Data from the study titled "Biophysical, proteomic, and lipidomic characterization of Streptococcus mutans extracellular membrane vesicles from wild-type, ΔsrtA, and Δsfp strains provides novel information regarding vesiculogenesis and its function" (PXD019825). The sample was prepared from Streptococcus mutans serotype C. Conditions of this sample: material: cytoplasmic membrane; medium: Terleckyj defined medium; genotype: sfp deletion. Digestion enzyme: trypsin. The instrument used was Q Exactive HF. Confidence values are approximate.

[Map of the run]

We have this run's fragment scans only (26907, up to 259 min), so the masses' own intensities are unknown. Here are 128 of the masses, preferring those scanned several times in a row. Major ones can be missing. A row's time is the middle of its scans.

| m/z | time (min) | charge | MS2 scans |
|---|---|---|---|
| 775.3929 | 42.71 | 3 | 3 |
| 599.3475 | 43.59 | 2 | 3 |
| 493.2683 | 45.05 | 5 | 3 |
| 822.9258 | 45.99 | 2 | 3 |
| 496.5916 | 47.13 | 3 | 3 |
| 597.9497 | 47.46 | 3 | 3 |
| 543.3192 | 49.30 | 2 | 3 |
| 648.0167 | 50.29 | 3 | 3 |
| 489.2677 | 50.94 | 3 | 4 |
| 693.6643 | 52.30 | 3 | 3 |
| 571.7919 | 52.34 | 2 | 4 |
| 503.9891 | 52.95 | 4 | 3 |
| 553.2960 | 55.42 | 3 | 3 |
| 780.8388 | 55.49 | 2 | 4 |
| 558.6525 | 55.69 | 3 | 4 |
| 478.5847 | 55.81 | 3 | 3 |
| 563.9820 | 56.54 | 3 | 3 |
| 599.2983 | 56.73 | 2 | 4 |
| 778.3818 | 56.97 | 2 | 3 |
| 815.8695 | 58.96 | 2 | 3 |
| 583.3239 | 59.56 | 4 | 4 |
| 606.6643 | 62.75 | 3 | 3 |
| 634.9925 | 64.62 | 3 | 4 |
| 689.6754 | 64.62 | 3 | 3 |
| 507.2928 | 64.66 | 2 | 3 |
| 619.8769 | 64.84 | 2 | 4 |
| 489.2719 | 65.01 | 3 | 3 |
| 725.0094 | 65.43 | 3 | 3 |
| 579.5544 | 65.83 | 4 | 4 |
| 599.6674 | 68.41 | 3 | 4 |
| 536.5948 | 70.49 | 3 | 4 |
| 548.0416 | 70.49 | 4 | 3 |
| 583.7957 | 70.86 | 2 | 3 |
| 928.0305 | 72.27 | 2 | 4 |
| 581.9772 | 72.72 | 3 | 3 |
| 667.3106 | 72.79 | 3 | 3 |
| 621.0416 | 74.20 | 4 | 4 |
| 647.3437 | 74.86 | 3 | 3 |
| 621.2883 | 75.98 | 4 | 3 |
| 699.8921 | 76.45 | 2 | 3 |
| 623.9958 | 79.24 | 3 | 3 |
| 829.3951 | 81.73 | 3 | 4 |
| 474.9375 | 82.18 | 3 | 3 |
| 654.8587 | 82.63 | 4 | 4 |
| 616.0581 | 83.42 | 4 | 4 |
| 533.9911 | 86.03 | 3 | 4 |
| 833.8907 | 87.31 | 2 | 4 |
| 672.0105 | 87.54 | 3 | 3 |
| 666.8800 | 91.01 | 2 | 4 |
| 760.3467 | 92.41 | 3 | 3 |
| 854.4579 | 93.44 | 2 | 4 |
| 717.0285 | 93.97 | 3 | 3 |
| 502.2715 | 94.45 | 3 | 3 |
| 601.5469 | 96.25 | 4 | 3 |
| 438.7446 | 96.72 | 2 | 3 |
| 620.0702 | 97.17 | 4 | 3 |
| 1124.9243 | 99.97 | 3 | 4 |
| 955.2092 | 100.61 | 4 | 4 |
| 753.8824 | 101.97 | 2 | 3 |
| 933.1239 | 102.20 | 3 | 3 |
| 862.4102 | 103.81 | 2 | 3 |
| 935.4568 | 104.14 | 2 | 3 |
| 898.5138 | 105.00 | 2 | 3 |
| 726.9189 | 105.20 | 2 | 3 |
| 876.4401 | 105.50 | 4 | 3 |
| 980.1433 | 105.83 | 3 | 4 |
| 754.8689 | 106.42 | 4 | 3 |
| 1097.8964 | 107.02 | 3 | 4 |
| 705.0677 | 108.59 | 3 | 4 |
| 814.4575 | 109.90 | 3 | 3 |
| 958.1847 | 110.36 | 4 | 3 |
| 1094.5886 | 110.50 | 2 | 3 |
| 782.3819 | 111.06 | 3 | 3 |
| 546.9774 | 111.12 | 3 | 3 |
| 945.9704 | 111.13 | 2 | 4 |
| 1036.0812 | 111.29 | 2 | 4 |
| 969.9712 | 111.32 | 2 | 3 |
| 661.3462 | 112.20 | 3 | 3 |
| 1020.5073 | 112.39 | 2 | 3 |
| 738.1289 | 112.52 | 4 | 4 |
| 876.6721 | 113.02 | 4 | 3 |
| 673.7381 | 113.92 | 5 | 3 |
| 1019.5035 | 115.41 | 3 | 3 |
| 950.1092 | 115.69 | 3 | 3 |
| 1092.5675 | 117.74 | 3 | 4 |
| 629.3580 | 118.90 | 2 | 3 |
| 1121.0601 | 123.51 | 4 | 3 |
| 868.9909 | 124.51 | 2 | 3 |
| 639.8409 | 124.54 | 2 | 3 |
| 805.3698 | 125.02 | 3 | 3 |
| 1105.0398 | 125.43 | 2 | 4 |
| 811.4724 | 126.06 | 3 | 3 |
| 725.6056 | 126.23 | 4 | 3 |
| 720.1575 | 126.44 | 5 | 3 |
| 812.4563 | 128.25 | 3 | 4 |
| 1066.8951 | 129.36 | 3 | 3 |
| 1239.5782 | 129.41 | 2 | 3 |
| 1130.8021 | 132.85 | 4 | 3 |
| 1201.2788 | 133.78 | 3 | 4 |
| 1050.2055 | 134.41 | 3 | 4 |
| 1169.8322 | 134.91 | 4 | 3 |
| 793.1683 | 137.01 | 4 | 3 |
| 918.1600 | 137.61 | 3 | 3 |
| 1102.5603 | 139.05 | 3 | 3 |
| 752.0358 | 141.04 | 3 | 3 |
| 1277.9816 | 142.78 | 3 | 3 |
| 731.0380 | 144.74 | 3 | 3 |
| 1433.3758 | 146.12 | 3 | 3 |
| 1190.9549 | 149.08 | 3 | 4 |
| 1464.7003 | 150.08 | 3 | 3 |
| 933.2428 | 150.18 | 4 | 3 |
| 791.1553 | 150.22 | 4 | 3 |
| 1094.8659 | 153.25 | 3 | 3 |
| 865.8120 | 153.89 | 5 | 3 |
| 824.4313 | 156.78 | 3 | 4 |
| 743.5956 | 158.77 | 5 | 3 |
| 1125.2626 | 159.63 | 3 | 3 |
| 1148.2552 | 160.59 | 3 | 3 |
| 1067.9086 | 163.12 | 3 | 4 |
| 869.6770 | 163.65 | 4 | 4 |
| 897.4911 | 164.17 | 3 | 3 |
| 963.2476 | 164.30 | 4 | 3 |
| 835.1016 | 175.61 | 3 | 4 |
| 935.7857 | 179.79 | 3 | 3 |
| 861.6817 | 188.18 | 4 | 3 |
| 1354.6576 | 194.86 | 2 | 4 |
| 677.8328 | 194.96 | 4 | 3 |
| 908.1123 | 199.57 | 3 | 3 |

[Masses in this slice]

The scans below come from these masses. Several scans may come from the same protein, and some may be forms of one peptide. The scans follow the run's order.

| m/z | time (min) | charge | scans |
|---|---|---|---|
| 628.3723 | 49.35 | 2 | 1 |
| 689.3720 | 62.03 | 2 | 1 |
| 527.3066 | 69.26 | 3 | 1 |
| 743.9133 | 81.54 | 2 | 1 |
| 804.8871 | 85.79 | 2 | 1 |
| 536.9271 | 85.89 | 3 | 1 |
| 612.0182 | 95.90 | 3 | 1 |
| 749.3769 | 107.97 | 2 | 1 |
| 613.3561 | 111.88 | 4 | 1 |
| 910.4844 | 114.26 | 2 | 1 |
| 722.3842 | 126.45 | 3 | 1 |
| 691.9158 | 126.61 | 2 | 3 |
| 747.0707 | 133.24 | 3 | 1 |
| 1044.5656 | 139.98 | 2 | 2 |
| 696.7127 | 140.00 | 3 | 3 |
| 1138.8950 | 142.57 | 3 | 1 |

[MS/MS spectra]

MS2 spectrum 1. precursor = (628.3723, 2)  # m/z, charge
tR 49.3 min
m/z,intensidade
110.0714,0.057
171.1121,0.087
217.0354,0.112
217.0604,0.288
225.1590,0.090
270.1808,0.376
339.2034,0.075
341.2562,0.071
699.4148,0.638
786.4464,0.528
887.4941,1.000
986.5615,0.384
Sequences that fit:
1) IGVVTSPSGAVIR | 90%
What each peak is: 699.41 is y7, 786.45 is y8, 887.49 is y9, 986.56 is y10, 171.11 is b2, 270.18 is b3

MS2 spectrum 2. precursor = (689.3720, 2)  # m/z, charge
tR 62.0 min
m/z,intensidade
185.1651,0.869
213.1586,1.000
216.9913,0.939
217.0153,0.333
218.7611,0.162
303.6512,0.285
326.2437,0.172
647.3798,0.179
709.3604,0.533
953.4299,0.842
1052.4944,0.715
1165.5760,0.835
Sequences that fit:
1) IVIVEDNIYSGR | 90%
What each peak is: 709.36 is y6, 953.43 is y8, 1052.49 is y9, 1165.58 is y10, 213.16 is b2, 326.24 is b3, 185.17 is a2

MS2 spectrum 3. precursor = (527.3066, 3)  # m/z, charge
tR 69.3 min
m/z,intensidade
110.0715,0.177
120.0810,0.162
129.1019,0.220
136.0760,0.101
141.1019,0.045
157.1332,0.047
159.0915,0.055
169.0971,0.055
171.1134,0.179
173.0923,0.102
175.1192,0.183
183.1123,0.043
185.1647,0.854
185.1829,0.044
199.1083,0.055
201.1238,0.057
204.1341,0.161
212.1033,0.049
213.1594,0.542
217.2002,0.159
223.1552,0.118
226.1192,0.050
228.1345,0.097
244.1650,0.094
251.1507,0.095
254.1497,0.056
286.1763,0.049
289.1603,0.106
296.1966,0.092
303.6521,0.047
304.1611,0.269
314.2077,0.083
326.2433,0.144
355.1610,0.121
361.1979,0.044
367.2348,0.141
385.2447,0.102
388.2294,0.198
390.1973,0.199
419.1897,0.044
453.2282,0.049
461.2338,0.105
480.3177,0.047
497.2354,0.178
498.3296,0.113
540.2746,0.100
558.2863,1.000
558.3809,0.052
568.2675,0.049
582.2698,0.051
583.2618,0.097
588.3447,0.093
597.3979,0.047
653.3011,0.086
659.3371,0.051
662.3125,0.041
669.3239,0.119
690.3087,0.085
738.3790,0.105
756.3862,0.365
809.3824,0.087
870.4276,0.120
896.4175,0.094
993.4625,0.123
Sequences that fit:
1) LVLVTAINPTPAGEGK | 99%
What each peak is: 204.13 is y2, 390.20 is y4, 461.23 is y5, 558.29 is y6, 659.34 is y7, 756.39 is y8, 870.43 is y9, 213.16 is b2, 326.24 is b3, 597.40 is b6, 129.10 is y1-H2O, 540.27 is y6-H2O, 738.38 is y8-H2O, 185.16 is a2, 141.10 is int. PA-CO, 169.10 is int. PA, 171.11 is int. PT-CO, 173.09 is int. TA, 183.11 is int. VT-H2O, 199.11 is int. PT, 201.12 is int. VT, 212.10 is int. NP, 226.12 is int. PAG, 228.13 is int. IN, 286.18 is int. TAI, 296.20 is int. LVT-H2O, 314.21 is int. LVT, 355.16 is int. PAGE, 385.24 is int. LVTA

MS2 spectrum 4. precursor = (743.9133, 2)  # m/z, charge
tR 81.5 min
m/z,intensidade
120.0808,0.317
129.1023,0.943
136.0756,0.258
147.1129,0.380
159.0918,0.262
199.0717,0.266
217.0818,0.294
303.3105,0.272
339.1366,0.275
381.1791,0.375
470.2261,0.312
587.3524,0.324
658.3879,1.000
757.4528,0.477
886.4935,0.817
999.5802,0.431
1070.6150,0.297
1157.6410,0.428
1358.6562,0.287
Sequences that fit:
1) ESLSALEVAQALQK | 90%
What each peak is: 147.11 is y1, 587.35 is y5, 658.39 is y6, 757.45 is y7, 886.49 is y8, 999.58 is y9, 1070.62 is y10, 1157.64 is y11, 217.08 is b2, 129.10 is y1-H2O, 199.07 is b2-H2O, 470.23 is b5-H2O

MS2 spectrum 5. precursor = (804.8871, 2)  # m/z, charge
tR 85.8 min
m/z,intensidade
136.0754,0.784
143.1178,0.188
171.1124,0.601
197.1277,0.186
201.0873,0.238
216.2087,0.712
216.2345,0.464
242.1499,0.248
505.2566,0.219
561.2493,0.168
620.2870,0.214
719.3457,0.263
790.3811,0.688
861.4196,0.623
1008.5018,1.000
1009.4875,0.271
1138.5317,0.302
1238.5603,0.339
Sequences that fit:
1) GLAETEFAAVDQAMR | 99%
What each peak is: 505.26 is y4, 620.29 is y5, 719.35 is y6, 790.38 is y7, 861.42 is y8, 1008.50 is y9, 1238.56 is y11, 171.11 is b2, 242.15 is b3, 143.12 is a2, 201.09 is int. AE

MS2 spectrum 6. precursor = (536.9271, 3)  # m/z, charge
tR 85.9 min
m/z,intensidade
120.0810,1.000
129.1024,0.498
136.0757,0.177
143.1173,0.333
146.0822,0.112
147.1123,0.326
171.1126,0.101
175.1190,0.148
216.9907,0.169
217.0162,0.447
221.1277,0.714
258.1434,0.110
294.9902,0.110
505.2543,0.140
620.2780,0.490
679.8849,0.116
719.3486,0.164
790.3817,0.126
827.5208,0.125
Same neutral mass as scan 5, at another charge and at about the same time. Recurring here: scan 5's b2, y4, y5, y6 and y7.
Sequences that fit:
1) GLAETEFAAVDQAMR | 90%
What each peak is: 175.12 is y1, 505.25 is y4, 620.28 is y5, 719.35 is y6, 790.38 is y7, 171.11 is b2, 143.12 is a2, 120.08 is imm. F

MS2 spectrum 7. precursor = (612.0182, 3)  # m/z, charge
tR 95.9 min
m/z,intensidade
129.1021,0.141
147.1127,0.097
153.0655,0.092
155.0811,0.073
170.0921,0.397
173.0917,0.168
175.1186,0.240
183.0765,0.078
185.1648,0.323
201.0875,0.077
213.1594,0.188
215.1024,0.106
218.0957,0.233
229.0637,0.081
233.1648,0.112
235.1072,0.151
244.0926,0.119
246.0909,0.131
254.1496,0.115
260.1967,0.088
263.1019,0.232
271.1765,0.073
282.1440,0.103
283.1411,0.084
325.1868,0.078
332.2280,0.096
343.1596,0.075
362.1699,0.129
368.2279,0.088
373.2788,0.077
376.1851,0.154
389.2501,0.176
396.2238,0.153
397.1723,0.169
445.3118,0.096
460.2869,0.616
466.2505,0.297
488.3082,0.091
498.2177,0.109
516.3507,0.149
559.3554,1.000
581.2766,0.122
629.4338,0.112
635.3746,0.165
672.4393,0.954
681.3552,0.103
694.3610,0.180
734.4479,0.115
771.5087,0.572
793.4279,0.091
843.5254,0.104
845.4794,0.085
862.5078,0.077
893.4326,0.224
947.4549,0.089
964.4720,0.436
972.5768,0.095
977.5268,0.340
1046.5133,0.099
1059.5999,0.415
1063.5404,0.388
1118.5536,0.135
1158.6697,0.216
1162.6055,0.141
Sequences that fit:
1) APNLPTSPDAVVIVATIR | 99%
What each peak is: 175.12 is y1, 389.25 is y3, 460.29 is y4, 559.36 is y5, 672.44 is y6, 771.51 is y7, 283.14 is b3, 396.22 is b4, 681.36 is b7, 893.43 is b9, 964.47 is b10, 1063.54 is b11, 1162.61 is b12, 271.18 is y2-NH3, 1046.51 is b11-NH3, 368.23 is a4, 155.08 is int. AT-H2O, 173.09 is int. AT, 185.16 is int. VI-CO, 213.16 is int. VI, 325.19 is int. PNL, 498.22 is int. PTSPD
Likely also present: EGLMTTIHAYTGDQMVLDGPHR, 4+, precursor 611.29. Ions: 466.25 is y4, 581.28 is y5, 694.36 is y6, 793.43 is y7

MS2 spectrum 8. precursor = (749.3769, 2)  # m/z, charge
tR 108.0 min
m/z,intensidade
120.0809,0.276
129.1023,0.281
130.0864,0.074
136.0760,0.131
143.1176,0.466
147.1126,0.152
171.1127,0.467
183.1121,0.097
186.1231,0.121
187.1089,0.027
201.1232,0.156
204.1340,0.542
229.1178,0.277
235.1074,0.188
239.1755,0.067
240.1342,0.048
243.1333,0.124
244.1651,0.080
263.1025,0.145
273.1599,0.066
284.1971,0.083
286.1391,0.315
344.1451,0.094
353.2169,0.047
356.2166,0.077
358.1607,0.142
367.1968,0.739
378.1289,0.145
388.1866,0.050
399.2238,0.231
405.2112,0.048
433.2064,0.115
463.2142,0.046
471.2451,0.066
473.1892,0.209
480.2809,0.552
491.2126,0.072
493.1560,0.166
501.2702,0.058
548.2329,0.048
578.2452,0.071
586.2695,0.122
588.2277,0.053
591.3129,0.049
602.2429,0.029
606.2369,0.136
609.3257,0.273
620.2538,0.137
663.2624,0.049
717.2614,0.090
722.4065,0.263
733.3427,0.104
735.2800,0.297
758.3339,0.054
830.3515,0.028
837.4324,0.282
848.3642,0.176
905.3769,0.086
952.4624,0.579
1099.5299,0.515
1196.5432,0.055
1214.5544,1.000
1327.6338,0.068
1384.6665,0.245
Sequences that fit:
1) LGIDFDDLELYGK | 99%
What each peak is: 147.11 is y1, 204.13 is y2, 367.20 is y3, 480.28 is y4, 609.33 is y5, 722.41 is y6, 837.43 is y7, 952.46 is y8, 1099.53 is y9, 1214.55 is y10, 1327.63 is y11, 1384.67 is y12, 171.11 is b2, 284.20 is b3, 399.22 is b4, 129.10 is y1-H2O, 130.09 is y1-NH3, 186.12 is y2-H2O, 187.11 is y2-NH3, 591.31 is y5-H2O, 1196.54 is y10-H2O, 758.33 is b7-H2O, 143.12 is a2, 201.12 is int. ID-CO, 229.12 is int. ID, 235.11 is int. DF-CO, 243.13 is int. LE, 263.10 is int. DF, 286.14 is int. GID, 344.15 is int. DDL, 356.22 is int. LEL, 358.16 is int. DLE, 378.13 is int. DFD, 433.21 is int. GIDF, 471.25 is int. DLEL, 473.19 is int. DDLE, 491.21 is int. IDFD, 493.16 is int. DFDD, 120.08 is imm. F, 136.08 is imm. Y

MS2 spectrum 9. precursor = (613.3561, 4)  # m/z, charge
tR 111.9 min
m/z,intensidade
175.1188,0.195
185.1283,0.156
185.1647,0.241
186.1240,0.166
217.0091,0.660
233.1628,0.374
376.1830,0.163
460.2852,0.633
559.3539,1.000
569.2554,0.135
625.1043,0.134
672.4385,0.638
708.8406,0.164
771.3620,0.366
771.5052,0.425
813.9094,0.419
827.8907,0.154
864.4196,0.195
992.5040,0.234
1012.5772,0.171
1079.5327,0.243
Relative to scan 7, the neutral mass is about 616.36 Da heavier. Recurring here: scan 7's y1, y4, y5, y6 and y7. Moved by the same mass: scan 7's b4 to 1012.58 (b9 here).
Sequences that fit:
1) FLDIKAPNLPTSPDAVVIVATIR | 90%
What each peak is: 175.12 is y1, 460.29 is y4, 559.35 is y5, 672.44 is y6, 771.51 is y7, 376.18 is b3, 1012.58 is b9, 186.12 is y3-H2O++, 233.16 is a2, 569.26 is int. PTSPDA

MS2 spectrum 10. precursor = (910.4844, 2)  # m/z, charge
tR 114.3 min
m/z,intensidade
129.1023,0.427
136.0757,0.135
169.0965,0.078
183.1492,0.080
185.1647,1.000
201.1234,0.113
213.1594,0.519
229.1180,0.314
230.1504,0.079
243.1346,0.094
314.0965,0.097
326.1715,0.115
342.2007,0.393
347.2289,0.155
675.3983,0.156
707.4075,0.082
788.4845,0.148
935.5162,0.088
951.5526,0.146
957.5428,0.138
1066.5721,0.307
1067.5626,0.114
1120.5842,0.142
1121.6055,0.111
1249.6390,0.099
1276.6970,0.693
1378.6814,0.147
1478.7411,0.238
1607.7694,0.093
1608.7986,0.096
Sequences that fit:
1) VIESDPLDYLSQITVK | 99%
What each peak is: 347.23 is y3, 675.40 is y6, 788.48 is y7, 951.55 is y8, 1066.57 is y9, 1276.70 is y11, 213.16 is b2, 342.20 is b3, 129.10 is y1-H2O, 185.16 is a2, 201.12 is int. LS, 229.12 is int. LD, 243.13 is int. IE, 326.17 is int. DPL, 136.08 is imm. Y

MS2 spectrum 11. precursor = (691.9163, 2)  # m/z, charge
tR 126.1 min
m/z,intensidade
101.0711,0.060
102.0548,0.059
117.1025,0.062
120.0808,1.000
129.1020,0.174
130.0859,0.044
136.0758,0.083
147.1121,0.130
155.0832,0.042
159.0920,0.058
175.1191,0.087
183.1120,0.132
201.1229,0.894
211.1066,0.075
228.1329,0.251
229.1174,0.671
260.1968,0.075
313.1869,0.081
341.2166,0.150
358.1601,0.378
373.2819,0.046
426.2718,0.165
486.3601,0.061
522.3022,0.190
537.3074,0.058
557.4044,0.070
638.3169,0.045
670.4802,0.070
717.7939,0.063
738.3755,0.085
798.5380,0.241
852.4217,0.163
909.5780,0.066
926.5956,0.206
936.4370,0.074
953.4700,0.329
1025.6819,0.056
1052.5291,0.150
Sequences that fit:
1) DLEVQGALALILK | 99%
What each peak is: 147.11 is y1, 260.20 is y2, 373.28 is y3, 486.36 is y4, 557.40 is y5, 670.48 is y6, 798.54 is y8, 926.60 is y9, 1025.68 is y10, 229.12 is b2, 358.16 is b3, 129.10 is y1-H2O, 130.09 is y1-NH3, 909.58 is y9-NH3, 211.11 is b2-H2O, 201.12 is a2, 313.19 is int. GALA, 101.07 is imm. Q, 102.05 is imm. E
Likely also present: VQLVGDDFFVTNTDYLAR, 3+, precursor 691.68. Ions: 175.12 is y1, 228.13 is b2, 341.22 is b3, 522.30 is y4, 738.38 is y6, 852.42 is y7, 953.47 is y8, 1052.53 is y9

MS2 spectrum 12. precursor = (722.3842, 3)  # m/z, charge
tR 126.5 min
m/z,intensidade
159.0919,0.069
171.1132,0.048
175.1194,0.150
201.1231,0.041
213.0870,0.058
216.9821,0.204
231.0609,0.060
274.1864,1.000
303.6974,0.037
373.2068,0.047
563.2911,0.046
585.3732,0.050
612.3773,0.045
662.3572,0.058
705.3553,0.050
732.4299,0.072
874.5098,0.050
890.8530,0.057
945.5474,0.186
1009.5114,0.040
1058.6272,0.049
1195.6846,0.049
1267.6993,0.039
Sequences that fit:
1) DDLPDFPVAHIAAAFPIISR | 90%
What each peak is: 175.12 is y1, 585.37 is y5, 732.43 is y6, 874.51 is y8, 945.55 is y9, 1058.63 is y10, 1195.68 is y11, 231.06 is b2

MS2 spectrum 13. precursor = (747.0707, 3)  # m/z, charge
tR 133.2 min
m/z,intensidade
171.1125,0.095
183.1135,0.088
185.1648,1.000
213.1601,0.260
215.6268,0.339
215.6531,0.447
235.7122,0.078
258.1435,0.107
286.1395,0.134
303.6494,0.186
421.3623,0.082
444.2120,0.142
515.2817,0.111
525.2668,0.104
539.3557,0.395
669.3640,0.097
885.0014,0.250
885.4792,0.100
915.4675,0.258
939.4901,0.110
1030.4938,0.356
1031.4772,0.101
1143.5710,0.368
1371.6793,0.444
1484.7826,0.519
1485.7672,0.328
Sequences that fit:
1) IVSGIDAVLDILDFEQHVQK | 90%
What each peak is: 915.47 is y7, 1030.49 is y8, 1143.57 is y9, 1371.68 is y11, 1484.78 is y12, 213.16 is b2, 258.14 is y2-NH3, 185.16 is a2, 171.11 is int. GI, 286.14 is int. GID

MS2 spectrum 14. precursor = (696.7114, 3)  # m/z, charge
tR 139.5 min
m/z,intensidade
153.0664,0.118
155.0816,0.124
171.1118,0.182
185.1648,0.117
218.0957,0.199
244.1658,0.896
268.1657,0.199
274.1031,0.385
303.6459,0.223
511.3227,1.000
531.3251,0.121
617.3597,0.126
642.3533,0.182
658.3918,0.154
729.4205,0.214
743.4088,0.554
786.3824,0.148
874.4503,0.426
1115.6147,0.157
Sequences that fit:
1) LGAGFIVALTGDVMTMPGLPK | 90%
What each peak is: 244.17 is y2, 511.32 is y5, 642.35 is y6, 743.41 is y7, 874.45 is y8, 171.11 is b2, 658.39 is b7, 729.42 is b8, 1115.61 is b12, 155.08 is int. PG, 268.17 is int. PGL, 274.10 is int. TGD

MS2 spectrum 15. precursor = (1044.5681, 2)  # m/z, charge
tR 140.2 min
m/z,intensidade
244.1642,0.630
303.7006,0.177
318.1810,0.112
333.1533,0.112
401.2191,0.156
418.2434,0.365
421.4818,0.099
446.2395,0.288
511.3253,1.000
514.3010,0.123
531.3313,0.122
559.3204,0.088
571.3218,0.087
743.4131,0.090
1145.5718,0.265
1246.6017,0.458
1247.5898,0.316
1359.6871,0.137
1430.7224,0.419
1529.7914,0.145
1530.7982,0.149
The same neutral mass as scan 14, at another charge. Shared peaks include scan 14's y2, y5 and y7.
Sequences that fit:
1) LGAGFIVALTGDVMTMPGLPK | 90%
What each peak is: 244.16 is y2, 511.33 is y5, 743.41 is y7, 1145.57 is y11, 1246.60 is y12, 1359.69 is y13, 1430.72 is y14, 1529.79 is y15, 446.24 is b5, 559.32 is b6, 418.24 is a5, 318.18 is int. GFI, 333.15 is int. GAGF, 1530.80 is y15 iso1

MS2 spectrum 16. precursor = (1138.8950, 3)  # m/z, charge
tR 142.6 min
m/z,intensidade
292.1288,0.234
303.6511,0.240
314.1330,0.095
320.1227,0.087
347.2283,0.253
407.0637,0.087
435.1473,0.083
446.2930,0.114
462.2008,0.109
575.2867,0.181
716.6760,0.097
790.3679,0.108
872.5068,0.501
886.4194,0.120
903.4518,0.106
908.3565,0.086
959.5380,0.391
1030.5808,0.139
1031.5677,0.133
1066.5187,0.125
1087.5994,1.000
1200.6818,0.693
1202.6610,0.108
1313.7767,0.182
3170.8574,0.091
Sequences that fit:
1) ITNPSNYLYFYDFGDYQIIGASPESLVSLK | 90%
What each peak is: 347.23 is y3, 446.29 is y4, 872.51 is y8, 959.54 is y9, 1030.58 is y10, 1087.60 is y11, 1200.68 is y12, 1313.78 is y13, 790.37 is b7, 903.45 is b8, 1066.52 is b9, 886.42 is b8-NH3, 292.13 is int. YQ, 314.13 is int. SPE, 320.12 is int. DFG, 435.15 is int. DFGD, 462.20 is int. PSNY

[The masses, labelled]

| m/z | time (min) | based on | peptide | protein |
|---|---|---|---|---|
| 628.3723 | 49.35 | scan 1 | IGVVTSPSGAVIR | xseA |
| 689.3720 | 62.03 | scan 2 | IVIVEDNIYSGR | trpE |
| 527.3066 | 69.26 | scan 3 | LVLVTAINPTPAGEGK | fhs |
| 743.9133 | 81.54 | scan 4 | ESLSALEVAQALQK | Glycerate kinase (A0AAX1K4J1) |
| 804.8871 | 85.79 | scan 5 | GLAETEFAAVDQAMR | Glycerate kinase (A0AAX1K4J1) |
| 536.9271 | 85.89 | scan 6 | GLAETEFAAVDQAMR | Glycerate kinase (A0AAX1K4J1) |
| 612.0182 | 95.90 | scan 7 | APNLPTSPDAVVIVATIR | fhs |
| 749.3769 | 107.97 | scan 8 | LGIDFDDLELYGK | a variant or close relative of fhs |
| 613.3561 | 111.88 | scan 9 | FLDIKAPNLPTSPDAVVIVATIR | fhs |
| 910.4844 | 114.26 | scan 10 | VIESDPLDYLSQITVK | trpE |
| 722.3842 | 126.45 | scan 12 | DDLPDFPVAHIAAAFPIISR | Glycerate kinase (A0AAX1K4J1) |
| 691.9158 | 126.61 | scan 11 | DLEVQGALALILK | fhs |
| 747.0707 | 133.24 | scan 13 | IVSGIDAVLDILDFEQHVQK | Glycerate kinase (A0AAX1K4J1) |
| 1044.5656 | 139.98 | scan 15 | LGAGFIVALTGDVMTMPGLPK | fhs |
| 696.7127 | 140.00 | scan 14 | LGAGFIVALTGDVMTMPGLPK | fhs |
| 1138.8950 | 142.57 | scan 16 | ITNPSNYLYFYDFGDYQIIGASPESLVSLK | trpE |

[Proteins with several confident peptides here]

- Scans 2, 10 and 16: 3 peptides of Anthranilate synthase component 1 (trpE, A0AAX1K1B5). These scans cover residues 64-79, 138-149 and 234-263 of its 453 residues.
- Scans 3, 7, 8, 9, 11, 14 and 15: 6 peptides of Formate--tetrahydrofolate ligase (fhs, Q59925) or of its close relatives.
- Scans 4, 5, 6, 12 and 13: 4 peptides of Glycerate kinase (IGS65_002070, A0AAX1K4J1). These scans cover residues 12-25, 211-225, 259-278 and 321-340 of its 384 residues.